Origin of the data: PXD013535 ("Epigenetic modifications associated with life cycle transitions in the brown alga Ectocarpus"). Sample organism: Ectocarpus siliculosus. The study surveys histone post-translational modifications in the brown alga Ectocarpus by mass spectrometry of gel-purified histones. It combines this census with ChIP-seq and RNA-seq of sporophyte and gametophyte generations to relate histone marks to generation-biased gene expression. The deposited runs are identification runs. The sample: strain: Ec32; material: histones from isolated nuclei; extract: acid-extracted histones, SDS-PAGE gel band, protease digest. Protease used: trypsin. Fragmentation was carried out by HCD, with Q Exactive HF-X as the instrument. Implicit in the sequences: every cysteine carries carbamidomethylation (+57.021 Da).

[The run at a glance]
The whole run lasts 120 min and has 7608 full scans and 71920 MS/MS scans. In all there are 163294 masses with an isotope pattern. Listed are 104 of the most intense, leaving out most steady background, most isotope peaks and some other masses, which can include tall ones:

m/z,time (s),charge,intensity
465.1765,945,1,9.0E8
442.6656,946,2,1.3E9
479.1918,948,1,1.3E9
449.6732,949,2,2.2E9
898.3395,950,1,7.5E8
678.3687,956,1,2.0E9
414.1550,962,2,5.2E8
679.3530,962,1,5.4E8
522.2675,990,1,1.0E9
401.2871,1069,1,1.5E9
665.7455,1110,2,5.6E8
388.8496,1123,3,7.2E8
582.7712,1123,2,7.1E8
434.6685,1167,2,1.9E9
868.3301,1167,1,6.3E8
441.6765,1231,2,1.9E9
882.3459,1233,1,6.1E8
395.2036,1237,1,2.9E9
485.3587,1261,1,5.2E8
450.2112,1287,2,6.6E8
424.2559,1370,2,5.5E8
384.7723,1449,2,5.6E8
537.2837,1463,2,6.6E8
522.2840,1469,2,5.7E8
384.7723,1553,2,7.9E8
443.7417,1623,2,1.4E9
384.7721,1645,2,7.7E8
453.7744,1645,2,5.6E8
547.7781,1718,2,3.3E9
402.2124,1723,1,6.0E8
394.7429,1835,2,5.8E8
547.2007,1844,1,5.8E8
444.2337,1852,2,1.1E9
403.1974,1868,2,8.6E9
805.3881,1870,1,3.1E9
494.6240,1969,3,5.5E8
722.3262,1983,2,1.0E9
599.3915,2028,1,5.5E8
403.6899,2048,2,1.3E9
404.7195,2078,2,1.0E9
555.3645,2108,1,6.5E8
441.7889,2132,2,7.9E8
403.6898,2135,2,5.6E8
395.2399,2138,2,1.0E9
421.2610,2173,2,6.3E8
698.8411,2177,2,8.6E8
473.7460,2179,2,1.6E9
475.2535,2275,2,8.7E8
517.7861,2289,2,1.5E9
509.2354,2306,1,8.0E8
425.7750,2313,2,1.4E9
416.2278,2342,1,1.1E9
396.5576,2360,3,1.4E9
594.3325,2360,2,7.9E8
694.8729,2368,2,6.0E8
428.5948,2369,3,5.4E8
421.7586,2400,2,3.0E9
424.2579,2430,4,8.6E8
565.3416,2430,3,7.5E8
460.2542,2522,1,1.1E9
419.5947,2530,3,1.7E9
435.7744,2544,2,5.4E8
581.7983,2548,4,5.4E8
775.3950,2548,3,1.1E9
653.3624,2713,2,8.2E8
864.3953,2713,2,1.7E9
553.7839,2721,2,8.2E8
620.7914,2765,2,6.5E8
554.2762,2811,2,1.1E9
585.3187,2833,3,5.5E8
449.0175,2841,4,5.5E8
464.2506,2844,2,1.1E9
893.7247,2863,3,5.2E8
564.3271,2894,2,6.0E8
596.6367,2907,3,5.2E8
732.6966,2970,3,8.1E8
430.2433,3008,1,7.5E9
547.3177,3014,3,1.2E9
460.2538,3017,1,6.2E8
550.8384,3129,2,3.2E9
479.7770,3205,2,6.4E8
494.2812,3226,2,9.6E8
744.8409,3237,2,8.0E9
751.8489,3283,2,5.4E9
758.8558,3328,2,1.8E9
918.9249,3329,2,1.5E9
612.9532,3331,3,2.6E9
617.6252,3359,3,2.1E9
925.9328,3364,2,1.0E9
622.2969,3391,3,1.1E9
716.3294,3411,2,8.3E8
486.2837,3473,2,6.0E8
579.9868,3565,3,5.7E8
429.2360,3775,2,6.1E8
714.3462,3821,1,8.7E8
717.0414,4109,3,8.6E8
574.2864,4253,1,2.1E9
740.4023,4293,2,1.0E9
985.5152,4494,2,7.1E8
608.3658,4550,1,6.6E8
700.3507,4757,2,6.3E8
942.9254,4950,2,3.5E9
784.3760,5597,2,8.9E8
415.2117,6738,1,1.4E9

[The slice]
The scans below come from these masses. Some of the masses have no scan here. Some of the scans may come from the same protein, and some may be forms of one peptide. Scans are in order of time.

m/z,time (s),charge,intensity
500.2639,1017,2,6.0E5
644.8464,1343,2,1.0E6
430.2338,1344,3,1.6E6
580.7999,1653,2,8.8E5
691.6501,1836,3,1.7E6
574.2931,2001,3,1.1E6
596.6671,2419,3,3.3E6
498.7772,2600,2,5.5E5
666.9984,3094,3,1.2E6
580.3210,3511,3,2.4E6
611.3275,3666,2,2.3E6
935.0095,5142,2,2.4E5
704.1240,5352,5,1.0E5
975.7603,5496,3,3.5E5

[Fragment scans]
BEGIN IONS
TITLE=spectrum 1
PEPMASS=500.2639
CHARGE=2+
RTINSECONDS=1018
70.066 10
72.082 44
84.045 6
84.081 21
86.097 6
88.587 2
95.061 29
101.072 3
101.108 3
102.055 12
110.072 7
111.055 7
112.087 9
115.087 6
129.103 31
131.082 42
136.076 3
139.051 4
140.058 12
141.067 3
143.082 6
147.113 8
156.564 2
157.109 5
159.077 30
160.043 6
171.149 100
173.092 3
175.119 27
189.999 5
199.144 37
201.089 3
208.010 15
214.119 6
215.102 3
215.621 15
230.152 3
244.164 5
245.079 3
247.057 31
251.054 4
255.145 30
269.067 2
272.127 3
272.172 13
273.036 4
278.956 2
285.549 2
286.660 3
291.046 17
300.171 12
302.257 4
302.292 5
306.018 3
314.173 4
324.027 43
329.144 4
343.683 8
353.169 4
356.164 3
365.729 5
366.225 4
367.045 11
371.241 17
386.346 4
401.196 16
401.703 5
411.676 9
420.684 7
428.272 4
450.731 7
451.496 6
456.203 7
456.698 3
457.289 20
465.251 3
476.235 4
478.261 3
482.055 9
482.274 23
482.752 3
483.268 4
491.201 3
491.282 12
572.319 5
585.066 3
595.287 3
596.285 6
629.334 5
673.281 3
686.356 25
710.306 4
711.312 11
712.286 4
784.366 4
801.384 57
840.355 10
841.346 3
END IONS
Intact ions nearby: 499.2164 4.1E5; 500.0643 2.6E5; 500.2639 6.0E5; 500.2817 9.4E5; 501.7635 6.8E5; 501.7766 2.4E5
Identified fragments:
m/z 147.113: y_1
m/z 244.164: y_2
m/z 457.289: y_4
m/z 572.319: y_5
m/z 286.660: y_5 2+
m/z 629.334: y_6
m/z 686.356: y_7
m/z 343.683: y_7 2+
m/z 801.384: y_8
m/z 401.196: y_8 2+
m/z 450.731: y_9 2+
m/z 199.144: b_2
m/z 314.173: b_3
m/z 129.103: y_1-H2O
m/z 784.366: y_8-NH3
m/z 171.149: a_2
m/z 329.144: int(VDGG)
m/z 70.066: immonium P
m/z 72.082: immonium V
m/z 84.081: immonium K-NH3
m/z 101.108: immonium K
m/z 112.087: immonium R-NH3
Sequence: VVDGGN[Deamidated]GRPK
Conf.: near certain

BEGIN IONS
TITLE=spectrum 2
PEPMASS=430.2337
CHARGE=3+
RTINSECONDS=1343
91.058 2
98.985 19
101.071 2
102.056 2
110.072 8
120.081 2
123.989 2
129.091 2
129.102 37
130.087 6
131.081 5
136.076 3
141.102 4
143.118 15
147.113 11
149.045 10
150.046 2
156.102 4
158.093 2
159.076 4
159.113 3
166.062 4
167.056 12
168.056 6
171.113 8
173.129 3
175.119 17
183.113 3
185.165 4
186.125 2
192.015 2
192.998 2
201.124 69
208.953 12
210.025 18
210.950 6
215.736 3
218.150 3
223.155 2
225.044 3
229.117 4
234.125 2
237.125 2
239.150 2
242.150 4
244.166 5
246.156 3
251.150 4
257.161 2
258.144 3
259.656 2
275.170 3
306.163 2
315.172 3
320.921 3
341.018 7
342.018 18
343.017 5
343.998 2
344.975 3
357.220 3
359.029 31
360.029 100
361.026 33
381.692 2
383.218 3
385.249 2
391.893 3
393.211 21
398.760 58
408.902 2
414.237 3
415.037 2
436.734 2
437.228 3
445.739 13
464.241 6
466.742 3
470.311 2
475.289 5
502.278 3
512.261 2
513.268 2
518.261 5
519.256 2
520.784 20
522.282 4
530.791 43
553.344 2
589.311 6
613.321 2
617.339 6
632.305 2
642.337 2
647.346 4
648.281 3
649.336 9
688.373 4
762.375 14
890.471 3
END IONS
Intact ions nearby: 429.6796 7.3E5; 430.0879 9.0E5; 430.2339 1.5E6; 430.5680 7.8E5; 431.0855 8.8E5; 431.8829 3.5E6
Identified fragments:
m/z 147.113: y_1
m/z 259.656: y_4 2+
m/z 647.346: y_5
m/z 762.375: y_6
m/z 381.692: y_6 2+
m/z 890.471: y_7
m/z 445.739: y_7 2+
m/z 502.278: y_8 2+
m/z 530.791: y_9 2+
m/z 391.893: y_10 3+
m/z 229.117: b_2
m/z 129.102: y_1-H2O
m/z 130.087: y_1-NH3
m/z 315.172: y_5-H2O 2+
m/z 436.734: y_7-H2O 2+
m/z 437.228: y_7-NH3 2+
m/z 522.282: y_9-NH3 2+
m/z 201.124: a_2
m/z 258.144: a_3
m/z 414.237: int(GLKD)
m/z 101.071: immonium Q
m/z 102.056: immonium E
Sequence: DIGLKDESQRK
Conf.: very likely
Lower-ranked matches: DIGLKDESRQK (long shot)

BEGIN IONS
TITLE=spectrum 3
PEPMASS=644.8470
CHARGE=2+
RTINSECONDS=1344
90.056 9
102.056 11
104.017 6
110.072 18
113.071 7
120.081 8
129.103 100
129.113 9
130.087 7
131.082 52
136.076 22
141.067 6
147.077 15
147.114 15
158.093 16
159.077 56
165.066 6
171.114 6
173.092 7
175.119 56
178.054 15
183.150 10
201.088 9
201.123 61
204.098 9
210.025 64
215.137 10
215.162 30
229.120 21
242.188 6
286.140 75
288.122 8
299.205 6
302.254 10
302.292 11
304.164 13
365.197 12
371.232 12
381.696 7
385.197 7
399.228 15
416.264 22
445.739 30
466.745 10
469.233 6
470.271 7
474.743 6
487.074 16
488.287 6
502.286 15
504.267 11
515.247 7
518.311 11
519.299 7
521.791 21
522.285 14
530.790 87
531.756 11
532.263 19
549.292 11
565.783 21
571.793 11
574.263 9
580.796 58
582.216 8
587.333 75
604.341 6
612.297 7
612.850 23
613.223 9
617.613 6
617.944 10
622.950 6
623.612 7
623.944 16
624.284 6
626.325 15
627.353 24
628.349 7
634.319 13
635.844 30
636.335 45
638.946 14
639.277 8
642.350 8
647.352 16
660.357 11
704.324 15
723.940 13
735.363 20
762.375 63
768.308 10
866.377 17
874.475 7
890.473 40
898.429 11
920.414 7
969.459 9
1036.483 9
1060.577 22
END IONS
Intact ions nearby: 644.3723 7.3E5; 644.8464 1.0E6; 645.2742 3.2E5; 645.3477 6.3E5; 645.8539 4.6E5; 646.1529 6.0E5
Same neutral mass as scan 2, in a different charge state and at about the same time. The peaks in common include that scan's y_1, y_5, y_6, y_6 2+, y_7, y_7 2+, y_8 2+ and y_9 2+.
Identified fragments:
m/z 147.114: y_1
m/z 518.311: y_4
m/z 647.352: y_5
m/z 762.375: y_6
m/z 381.696: y_6 2+
m/z 890.473: y_7
m/z 445.739: y_7 2+
m/z 502.286: y_8 2+
m/z 1060.577: y_9
m/z 530.790: y_9 2+
m/z 587.333: y_10 2+
m/z 229.120: b_2
m/z 286.140: b_3
m/z 399.228: b_4
m/z 642.350: b_6
m/z 571.793: b_10 2+
m/z 129.103: y_1-H2O
m/z 130.087: y_1-NH3
m/z 521.791: y_9-H2O 2+
m/z 522.285: y_9-NH3 2+
m/z 969.459: b_9-NH3
m/z 201.123: a_2
m/z 371.232: a_4
m/z 635.844: prec-H2O 2+
m/z 636.335: prec-NH3 2+
m/z 102.056: immonium E
m/z 129.113: immonium R
Sequence: DIGLKDESQRK
Conf.: near certain

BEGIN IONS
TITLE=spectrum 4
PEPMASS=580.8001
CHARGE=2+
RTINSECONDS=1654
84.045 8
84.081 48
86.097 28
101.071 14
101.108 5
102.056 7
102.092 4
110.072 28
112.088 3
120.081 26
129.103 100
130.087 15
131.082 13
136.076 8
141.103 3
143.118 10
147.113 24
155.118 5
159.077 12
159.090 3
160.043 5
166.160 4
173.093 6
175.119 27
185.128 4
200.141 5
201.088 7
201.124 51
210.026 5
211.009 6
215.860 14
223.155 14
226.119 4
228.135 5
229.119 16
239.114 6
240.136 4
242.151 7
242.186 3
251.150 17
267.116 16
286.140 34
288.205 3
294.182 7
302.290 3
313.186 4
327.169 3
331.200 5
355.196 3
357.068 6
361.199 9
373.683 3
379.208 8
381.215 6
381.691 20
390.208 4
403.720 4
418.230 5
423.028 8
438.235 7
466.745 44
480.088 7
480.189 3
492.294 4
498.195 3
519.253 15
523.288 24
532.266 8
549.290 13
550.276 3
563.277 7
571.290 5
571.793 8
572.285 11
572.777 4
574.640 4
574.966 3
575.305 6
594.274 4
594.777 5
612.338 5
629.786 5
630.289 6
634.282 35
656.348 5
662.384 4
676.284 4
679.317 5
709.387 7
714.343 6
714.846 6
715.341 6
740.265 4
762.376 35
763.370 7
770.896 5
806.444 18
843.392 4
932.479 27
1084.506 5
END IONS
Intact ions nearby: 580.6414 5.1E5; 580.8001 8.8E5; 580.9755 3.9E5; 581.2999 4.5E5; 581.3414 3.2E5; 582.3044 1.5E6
Against scan 2, the neutral mass is about 128.09 Da lighter. Recurring here: that scan's b_2. Shifted by that mass, divided by the ion's charge: that scan's y_5 to 519.253 (y_4 here), y_6 to 634.282 (y_5 here), y_7 to 762.376 (y_6 here), y_7 2+ to 381.691 (y_6 2+ here), y_8 2+ to 438.235 (y_7 2+ here).
Identified fragments:
m/z 175.119: y_1
m/z 390.208: y_3
m/z 519.253: y_4
m/z 634.282: y_5
m/z 762.376: y_6
m/z 381.691: y_6 2+
m/z 438.235: y_7 2+
m/z 932.479: y_8
m/z 466.745: y_8 2+
m/z 523.288: y_9 2+
m/z 229.119: b_2
m/z 286.140: b_3
m/z 381.215: b_4-H2O
m/z 201.124: a_2
m/z 571.793: prec-H2O 2+
m/z 572.285: prec-NH3 2+
m/z 84.045: immonium E-H2O
m/z 84.081: immonium K-NH3
m/z 86.097: immonium L/I
m/z 101.071: immonium Q
m/z 101.108: immonium K
m/z 102.056: immonium E
m/z 112.088: immonium R-NH3
Sequence: DIGLKDESQR
Conf.: near certain

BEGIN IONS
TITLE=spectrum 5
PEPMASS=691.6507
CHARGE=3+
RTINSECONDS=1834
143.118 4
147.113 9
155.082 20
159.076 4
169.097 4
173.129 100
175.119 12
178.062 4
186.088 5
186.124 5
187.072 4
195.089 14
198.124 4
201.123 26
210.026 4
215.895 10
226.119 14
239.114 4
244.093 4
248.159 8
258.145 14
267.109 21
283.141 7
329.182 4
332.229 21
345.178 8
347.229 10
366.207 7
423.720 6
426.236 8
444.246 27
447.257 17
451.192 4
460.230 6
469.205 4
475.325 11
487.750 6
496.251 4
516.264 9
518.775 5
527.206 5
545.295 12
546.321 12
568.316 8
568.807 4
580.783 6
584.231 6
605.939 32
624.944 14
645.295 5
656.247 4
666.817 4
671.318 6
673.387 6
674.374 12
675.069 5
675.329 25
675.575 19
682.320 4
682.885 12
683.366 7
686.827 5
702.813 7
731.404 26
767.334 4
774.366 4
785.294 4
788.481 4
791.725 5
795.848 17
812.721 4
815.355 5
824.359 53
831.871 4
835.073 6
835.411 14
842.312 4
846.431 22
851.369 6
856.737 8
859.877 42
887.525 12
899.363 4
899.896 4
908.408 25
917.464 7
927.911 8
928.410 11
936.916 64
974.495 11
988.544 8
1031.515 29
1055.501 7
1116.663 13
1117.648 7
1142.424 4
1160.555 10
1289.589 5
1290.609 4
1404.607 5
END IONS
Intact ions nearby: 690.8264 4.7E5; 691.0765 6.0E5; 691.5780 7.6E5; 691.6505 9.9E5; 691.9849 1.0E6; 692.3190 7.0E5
Identified fragments:
m/z 147.113: y_1
m/z 332.229: y_3
m/z 447.257: y_4
m/z 546.321: y_5
m/z 674.374: y_6
m/z 731.404: y_7
m/z 366.207: y_7 2+
m/z 846.431: y_8
m/z 423.720: y_8 2+
m/z 917.464: y_9
m/z 974.495: y_10
m/z 487.750: y_10 2+
m/z 1031.515: y_11
m/z 516.264: y_11 2+
m/z 1160.555: y_12
m/z 580.783: y_12 2+
m/z 1289.589: y_13
m/z 645.295: y_13 2+
m/z 1404.607: y_14
m/z 702.813: y_14 2+
m/z 767.334: y_15 2+
m/z 795.848: y_16 2+
m/z 824.359: y_17 2+
m/z 859.877: y_18 2+
m/z 908.408: y_19 2+
m/z 605.939: y_19 3+
m/z 936.916: y_20 2+
m/z 624.944: y_20 3+
m/z 201.123: b_2
m/z 258.145: b_3
m/z 426.236: b_5
m/z 329.182: y_6-NH3 2+
m/z 815.355: y_17-H2O 2+
m/z 851.369: y_18-NH3 2+
m/z 899.896: y_19-NH3 2+
m/z 927.911: y_20-H2O 2+
m/z 928.410: y_20-NH3 2+
m/z 173.129: a_2
m/z 155.082: int(GP)
m/z 159.076: int(GE-CO)
m/z 169.097: int(PA)
m/z 186.088: int(GQ)
m/z 186.124: int(GK)
m/z 187.072: int(GE)
m/z 226.119: int(GPA)
m/z 244.093: int(GGE)
m/z 283.141: int(GPAG)
m/z 527.206: int(PAGGED)
Sequence: SLGPAGGEDEEGGADGQVDGKK
Conf.: near certain

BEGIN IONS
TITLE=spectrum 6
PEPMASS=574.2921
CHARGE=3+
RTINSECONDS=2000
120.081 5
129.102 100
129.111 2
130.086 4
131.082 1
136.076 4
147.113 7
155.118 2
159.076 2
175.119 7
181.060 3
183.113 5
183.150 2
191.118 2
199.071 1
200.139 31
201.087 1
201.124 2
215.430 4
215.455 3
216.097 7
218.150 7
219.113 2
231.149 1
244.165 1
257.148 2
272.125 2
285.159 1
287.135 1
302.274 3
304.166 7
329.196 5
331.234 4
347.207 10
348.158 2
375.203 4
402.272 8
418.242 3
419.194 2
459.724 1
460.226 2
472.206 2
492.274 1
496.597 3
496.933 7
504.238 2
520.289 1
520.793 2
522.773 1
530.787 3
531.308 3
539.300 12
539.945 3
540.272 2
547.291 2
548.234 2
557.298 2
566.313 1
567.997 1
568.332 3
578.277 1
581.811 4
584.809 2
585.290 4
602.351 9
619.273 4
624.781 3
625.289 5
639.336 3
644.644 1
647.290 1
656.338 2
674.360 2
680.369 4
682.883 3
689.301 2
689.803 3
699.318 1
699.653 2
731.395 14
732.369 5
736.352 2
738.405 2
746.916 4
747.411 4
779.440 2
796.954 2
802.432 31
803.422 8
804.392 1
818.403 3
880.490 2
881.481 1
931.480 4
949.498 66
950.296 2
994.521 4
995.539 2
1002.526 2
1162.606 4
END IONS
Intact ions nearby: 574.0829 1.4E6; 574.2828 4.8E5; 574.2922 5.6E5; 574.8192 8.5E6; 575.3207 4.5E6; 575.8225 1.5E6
Identified fragments:
m/z 175.119: y_1
m/z 680.369: y_5
m/z 779.440: y_6
m/z 880.490: y_7
m/z 994.521: y_8
m/z 1162.606: y_10
m/z 581.811: y_10 2+
m/z 216.097: b_2
m/z 287.135: b_3
m/z 199.071: b_2-NH3
m/z 136.076: immonium Y
Sequence: SQAASNPANTVYDVKR
Conf.: very likely
Likely also present: AKFAEAEALAK, charge 2, m/z 574.82; its peaks: y_1 147.113, b_2 200.139, y_2 218.150, y_3 331.234, b_3 347.207, y_4 402.272, b_4 418.242, y_5 531.308, y_6 602.351, y_7 731.395, y_8 802.432, b_8 818.403, b_9 931.480, y_9 949.498, b_10 1002.526

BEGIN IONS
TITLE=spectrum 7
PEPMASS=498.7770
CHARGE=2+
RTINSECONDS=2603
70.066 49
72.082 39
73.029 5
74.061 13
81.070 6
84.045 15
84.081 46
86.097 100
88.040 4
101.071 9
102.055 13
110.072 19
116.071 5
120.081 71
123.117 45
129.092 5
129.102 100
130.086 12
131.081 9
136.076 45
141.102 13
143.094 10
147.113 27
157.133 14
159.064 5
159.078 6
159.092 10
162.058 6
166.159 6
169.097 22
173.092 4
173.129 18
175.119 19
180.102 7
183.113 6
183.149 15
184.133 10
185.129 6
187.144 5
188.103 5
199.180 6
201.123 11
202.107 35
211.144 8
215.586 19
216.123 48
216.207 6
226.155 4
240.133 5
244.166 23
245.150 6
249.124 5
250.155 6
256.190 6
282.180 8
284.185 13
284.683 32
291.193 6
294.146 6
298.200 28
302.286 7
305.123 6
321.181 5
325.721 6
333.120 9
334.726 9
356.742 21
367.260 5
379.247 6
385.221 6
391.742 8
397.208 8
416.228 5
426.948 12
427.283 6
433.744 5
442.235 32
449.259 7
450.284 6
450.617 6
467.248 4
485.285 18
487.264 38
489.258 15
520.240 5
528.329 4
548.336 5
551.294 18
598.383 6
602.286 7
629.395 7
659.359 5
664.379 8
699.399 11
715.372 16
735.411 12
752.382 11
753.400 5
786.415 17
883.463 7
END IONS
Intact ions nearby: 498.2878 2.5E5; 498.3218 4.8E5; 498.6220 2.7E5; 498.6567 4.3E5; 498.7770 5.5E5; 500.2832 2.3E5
Identified fragments:
m/z 175.119: y_1
m/z 487.264: y_4
m/z 602.286: y_5
m/z 715.372: y_6
m/z 786.415: y_7
m/z 883.463: y_8
m/z 442.235: y_8 2+
m/z 211.144: b_2
m/z 282.180: b_3
m/z 183.149: a_2
m/z 397.208: int(PALD)
m/z 70.066: immonium P
m/z 74.061: immonium T
m/z 86.097: immonium L/I
m/z 88.040: immonium D
Sequence: LPALDPNTR
Conf.: near certain

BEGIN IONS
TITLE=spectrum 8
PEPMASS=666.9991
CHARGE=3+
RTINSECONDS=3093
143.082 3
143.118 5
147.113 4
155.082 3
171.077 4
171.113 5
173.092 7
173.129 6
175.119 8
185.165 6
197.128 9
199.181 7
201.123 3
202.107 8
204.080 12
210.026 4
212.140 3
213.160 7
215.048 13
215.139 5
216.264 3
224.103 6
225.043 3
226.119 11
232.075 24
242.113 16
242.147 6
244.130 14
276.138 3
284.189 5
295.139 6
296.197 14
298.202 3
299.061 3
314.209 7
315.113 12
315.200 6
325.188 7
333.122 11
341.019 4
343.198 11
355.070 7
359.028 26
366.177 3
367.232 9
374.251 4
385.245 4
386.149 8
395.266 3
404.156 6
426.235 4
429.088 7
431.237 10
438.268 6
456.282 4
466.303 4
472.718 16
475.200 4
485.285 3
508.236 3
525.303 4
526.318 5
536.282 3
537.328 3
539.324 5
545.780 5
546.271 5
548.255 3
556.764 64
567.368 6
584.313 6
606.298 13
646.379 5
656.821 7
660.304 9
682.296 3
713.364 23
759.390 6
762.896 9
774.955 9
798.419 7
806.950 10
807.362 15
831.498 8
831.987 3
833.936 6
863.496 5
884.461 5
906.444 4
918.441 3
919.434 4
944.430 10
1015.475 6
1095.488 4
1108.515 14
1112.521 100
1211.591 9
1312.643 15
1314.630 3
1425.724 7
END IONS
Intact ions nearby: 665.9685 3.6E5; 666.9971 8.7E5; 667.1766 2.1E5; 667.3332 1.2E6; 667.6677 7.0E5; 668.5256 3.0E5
Identified fragments:
m/z 175.119: y_1
m/z 431.237: y_3
m/z 546.271: y_4
m/z 660.304: y_5
m/z 807.362: y_6
m/z 944.430: y_7
m/z 472.718: y_7 2+
m/z 1015.475: y_8
m/z 508.236: y_8 2+
m/z 1112.521: y_9
m/z 556.764: y_9 2+
m/z 1211.591: y_10
m/z 606.298: y_10 2+
m/z 1312.643: y_11
m/z 656.821: y_11 2+
m/z 1425.724: y_12
m/z 713.364: y_12 2+
m/z 762.896: y_13 2+
m/z 798.419: y_14 2+
m/z 833.936: y_15 2+
m/z 884.461: y_16 2+
m/z 232.075: b_2
m/z 333.122: b_3
m/z 404.156: b_4
m/z 475.200: b_5
m/z 1095.488: y_9-NH3
m/z 548.255: y_9-NH3 2+
m/z 315.113: b_3-H2O
m/z 386.149: b_4-H2O
m/z 204.080: a_2
m/z 143.082: int(AA)
m/z 143.118: int(AV-CO)
m/z 155.082: int(TA-H2O)
m/z 171.113: int(AV)
m/z 173.092: int(TA)
m/z 173.129: int(TV-CO)
m/z 185.165: int(VI-CO)
m/z 197.128: int(VP)
m/z 201.123: int(TV)
m/z 213.160: int(VI)
m/z 215.139: int(IT)
m/z 226.119: int(TAA-H2O)
m/z 244.130: int(TAA)
m/z 296.197: int(VIT-H2O)
m/z 314.209: int(VIT)
m/z 343.198: int(TAAV)
m/z 385.245: int(AVIT)
m/z 682.296: int(PAHFND)
Sequence: ACTAAVITVPAHFNDQQR
Conf.: near certain

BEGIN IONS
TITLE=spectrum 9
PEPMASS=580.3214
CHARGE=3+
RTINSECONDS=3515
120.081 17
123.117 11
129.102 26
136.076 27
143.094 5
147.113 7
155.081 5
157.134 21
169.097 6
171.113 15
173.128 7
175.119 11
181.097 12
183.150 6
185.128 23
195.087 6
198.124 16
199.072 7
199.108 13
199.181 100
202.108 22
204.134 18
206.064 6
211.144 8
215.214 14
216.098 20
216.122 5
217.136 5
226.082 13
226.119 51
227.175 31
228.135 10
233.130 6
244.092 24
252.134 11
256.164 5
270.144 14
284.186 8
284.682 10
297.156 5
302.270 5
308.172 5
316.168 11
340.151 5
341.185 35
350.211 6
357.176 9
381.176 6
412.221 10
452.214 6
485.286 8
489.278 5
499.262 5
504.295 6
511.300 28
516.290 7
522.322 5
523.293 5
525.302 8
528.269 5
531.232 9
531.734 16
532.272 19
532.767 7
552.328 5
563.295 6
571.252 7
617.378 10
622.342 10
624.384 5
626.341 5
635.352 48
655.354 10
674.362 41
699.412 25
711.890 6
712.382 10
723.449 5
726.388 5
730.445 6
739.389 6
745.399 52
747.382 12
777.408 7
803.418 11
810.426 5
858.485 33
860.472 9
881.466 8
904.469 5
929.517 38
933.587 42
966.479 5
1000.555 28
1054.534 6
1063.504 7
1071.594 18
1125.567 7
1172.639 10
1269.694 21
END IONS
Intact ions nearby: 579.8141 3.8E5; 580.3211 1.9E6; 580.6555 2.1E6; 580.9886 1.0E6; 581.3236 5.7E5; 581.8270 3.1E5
Identified fragments:
m/z 147.113: y_1
m/z 204.134: y_2
m/z 511.300: y_5
m/z 674.362: y_6
m/z 745.399: y_7
m/z 858.485: y_8
m/z 929.517: y_9
m/z 1000.555: y_10
m/z 1071.594: y_11
m/z 1172.639: y_12
m/z 1269.694: y_13
m/z 635.352: y_13 2+
m/z 227.175: b_2
m/z 739.389: b_7
m/z 810.426: b_8
m/z 881.466: b_9
m/z 129.102: y_1-H2O
m/z 626.341: y_13-H2O 2+
m/z 199.181: a_2
m/z 252.134: int(PTA-H2O)
m/z 256.164: int(AAL)
m/z 270.144: int(PTA)
m/z 308.172: int(GLH)
m/z 357.176: int(INE)
m/z 412.221: int(PTAAA)
m/z 525.302: int(PTAAAL)
m/z 136.076: immonium Y
Sequence: IINEPTAAALAYGLHGK
Conf.: near certain

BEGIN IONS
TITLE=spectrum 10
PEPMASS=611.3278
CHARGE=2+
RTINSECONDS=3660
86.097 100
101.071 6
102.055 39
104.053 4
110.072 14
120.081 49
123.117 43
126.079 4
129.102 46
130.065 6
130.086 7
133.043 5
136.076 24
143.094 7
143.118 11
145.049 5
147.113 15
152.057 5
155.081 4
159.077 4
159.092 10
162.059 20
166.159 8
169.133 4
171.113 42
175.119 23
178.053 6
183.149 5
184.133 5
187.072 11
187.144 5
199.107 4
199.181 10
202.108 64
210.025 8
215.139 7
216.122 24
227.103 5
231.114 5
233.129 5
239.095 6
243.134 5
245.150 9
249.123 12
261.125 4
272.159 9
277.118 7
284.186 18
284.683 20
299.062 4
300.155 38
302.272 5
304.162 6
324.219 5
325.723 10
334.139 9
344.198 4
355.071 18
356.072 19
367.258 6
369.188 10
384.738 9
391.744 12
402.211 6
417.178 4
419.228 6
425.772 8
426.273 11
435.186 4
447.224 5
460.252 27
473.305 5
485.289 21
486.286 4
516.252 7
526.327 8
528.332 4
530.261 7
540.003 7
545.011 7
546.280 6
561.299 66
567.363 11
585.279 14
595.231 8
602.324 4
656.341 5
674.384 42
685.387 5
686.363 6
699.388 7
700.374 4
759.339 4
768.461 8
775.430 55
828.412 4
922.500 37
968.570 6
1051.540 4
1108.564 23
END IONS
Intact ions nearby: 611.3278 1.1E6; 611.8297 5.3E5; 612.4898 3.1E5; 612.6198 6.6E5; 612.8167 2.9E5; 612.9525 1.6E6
Identified fragments:
m/z 175.119: y_1
m/z 304.162: y_2
m/z 460.252: y_4
m/z 561.299: y_5
m/z 674.384: y_6
m/z 775.430: y_7
m/z 922.500: y_8
m/z 1051.540: y_9
m/z 1108.564: y_10
m/z 171.113: b_2
m/z 300.155: b_3
m/z 447.224: b_4
m/z 530.261: b_5-H2O
m/z 143.118: a_2
m/z 272.159: a_3
m/z 419.228: a_4
m/z 602.324: prec-H2O 2+
m/z 159.077: int(TG)
m/z 187.072: int(GE)
m/z 187.144: int(TI-CO)
m/z 215.139: int(TI)
m/z 231.114: int(FT-H2O)
m/z 249.123: int(FT)
m/z 277.118: int(EF)
m/z 334.139: int(GEF)
m/z 435.186: int(GEFT)
m/z 86.097: immonium L/I
m/z 102.055: immonium E
m/z 120.081: immonium F
Sequence: LGEFTITGVER
Conf.: near certain

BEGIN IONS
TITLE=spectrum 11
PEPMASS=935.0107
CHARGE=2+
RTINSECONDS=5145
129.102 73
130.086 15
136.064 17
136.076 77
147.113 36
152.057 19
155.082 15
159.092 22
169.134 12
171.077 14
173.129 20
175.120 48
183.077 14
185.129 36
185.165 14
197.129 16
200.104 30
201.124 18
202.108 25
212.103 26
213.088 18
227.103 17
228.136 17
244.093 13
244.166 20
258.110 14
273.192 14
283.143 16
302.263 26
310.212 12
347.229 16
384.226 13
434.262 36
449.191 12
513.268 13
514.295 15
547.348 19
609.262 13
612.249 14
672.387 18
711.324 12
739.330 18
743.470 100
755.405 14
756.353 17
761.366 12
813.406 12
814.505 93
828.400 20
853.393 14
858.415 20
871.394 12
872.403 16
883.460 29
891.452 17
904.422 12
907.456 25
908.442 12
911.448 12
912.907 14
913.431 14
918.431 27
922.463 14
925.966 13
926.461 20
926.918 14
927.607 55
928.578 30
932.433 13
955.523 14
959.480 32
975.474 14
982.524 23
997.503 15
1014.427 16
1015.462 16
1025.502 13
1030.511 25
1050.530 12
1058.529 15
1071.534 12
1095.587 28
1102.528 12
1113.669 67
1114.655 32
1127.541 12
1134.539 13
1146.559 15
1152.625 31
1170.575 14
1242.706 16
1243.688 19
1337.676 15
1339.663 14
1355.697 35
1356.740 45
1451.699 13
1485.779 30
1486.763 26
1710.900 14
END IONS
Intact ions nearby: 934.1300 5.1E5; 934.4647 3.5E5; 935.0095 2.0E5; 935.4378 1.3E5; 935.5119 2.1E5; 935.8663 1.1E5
Identified fragments:
m/z 147.113: y_1
m/z 347.229: y_3
m/z 434.262: y_4
m/z 547.348: y_5
m/z 743.470: y_7
m/z 814.505: y_8
m/z 1113.669: y_10
m/z 1242.706: y_11
m/z 1356.740: y_12
m/z 1485.779: y_13
m/z 185.129: b_2
m/z 384.226: b_4
m/z 513.268: b_5
m/z 756.353: b_7
m/z 129.102: y_1-H2O
m/z 130.086: y_1-NH3
m/z 739.330: b_7-NH3
m/z 310.212: int(PVI)
m/z 159.092: immonium W
Sequence: LAAQENEWLAPVISSIK
Conf.: near certain

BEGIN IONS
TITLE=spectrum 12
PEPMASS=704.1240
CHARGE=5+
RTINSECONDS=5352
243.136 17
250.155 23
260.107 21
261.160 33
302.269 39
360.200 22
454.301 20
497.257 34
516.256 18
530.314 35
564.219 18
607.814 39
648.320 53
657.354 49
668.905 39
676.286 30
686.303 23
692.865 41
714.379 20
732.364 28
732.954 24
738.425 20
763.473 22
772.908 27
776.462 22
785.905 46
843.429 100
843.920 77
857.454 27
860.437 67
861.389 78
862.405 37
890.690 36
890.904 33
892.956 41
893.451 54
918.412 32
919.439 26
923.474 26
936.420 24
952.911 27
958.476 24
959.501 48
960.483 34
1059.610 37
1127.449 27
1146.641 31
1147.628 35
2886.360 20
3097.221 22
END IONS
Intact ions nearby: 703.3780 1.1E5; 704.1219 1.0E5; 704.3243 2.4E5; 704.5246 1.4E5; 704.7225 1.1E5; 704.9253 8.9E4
Identified fragments:
m/z 360.200: y_4
m/z 497.257: y_5
m/z 738.425: y_7
m/z 607.814: y_11 2+
m/z 657.354: y_12 2+
m/z 692.865: y_13 2+
m/z 785.905: y_14 2+
m/z 843.429: y_15 2+
m/z 892.956: y_16 2+
m/z 958.476: y_17 2+
m/z 893.451: y_16 2+ 13C
Sequence: ATGGDTHLGGEDFDNNMVDWAVAEFEKIHGAGR
Conf.: very likely

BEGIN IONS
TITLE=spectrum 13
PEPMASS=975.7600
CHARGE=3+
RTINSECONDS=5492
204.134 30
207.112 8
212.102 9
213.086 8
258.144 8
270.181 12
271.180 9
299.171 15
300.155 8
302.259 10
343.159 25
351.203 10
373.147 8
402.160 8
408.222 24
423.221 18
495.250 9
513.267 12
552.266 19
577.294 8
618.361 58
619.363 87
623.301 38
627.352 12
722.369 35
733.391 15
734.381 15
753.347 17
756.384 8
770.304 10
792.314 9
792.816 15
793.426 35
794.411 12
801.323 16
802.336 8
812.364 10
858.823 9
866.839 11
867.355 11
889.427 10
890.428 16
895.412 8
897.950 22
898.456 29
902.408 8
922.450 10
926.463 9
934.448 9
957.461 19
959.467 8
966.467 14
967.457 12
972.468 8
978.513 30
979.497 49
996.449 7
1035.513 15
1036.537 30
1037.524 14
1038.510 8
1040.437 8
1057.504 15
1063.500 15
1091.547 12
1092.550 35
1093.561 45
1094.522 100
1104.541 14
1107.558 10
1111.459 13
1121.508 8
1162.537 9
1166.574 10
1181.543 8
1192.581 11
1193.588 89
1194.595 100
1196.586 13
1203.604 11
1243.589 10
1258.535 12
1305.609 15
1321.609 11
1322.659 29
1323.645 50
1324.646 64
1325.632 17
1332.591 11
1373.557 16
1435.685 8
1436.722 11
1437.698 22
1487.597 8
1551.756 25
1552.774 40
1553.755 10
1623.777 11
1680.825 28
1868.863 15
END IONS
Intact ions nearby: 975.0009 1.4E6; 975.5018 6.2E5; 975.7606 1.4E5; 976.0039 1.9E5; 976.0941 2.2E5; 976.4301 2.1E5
Identified fragments:
m/z 423.221: y_3
m/z 552.266: y_4
m/z 623.301: y_5
m/z 722.369: y_6
m/z 979.497: y_8
m/z 1094.522: y_9
m/z 1193.588: y_10
m/z 1324.646: y_11
m/z 402.160: b_5
m/z 753.347: b_8
m/z 996.449: b_11
m/z 1111.459: b_12
m/z 1258.535: b_13
m/z 1373.557: b_14
m/z 1487.597: b_15
m/z 801.323: b_16 2+
m/z 866.839: b_17 2+
m/z 258.144: y_2-H2O
m/z 212.102: b_3-H2O
m/z 792.314: b_16-H2O 2+
m/z 792.816: b_16-NH3 2+
m/z 300.155: int(VAE)
m/z 373.147: int(DWA)
m/z 1194.595: y_10 13C
Sequence: ATGGDTHLGGEDFDNNMVDWAVAEFEK
Conf.: near certain

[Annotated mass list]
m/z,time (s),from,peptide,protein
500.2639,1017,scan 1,VVDGGN[Deamidated]GRPK,HSP
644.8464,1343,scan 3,DIGLKDESQRK,Nog1
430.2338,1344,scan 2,DIGLKDESQRK,Nog1
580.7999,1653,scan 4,DIGLKDESQR,Nog1
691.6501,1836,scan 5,SLGPAGGEDEEGGADGQVDGKK,Nog1
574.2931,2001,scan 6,SQAASNPANTVYDVKR,HSP
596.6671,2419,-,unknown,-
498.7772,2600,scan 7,LPALDPNTR,Nog1
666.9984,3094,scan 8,ACTAAVITVPAHFNDQQR,HSP
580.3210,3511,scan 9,IINEPTAAALAYGLHGK,HSP
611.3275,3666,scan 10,LGEFTITGVER,HSP
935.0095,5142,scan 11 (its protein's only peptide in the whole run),LAAQENEWLAPVISSIK,DUF547 domain-containing protein (D7FR47) (rests on one peptide)
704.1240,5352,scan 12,ATGGDTHLGGEDFDNNMVDWAVAEFEKIHGAGR,HSP
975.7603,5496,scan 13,ATGGDTHLGGEDFDNNMVDWAVAEFEK,HSP

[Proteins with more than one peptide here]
- Scans 1, 6, 8, 9, 10, 12 and 13: 7 peptides of Molecular chaperones HSP70/HSC70, HSP70 superfamily (HSP, D7FNT3). These scans cover residues 70-85, 107-116, 152-169, 186-202, 241-273 and 488-498 of its 634 residues.
- Scans 2, 3, 4, 5 and 7: 4 peptides of Nucleolar GTP-binding protein 1 (Nog1, D7FIR4). These scans cover residues 161-169, 569-590 and 618-628 of its 675 residues.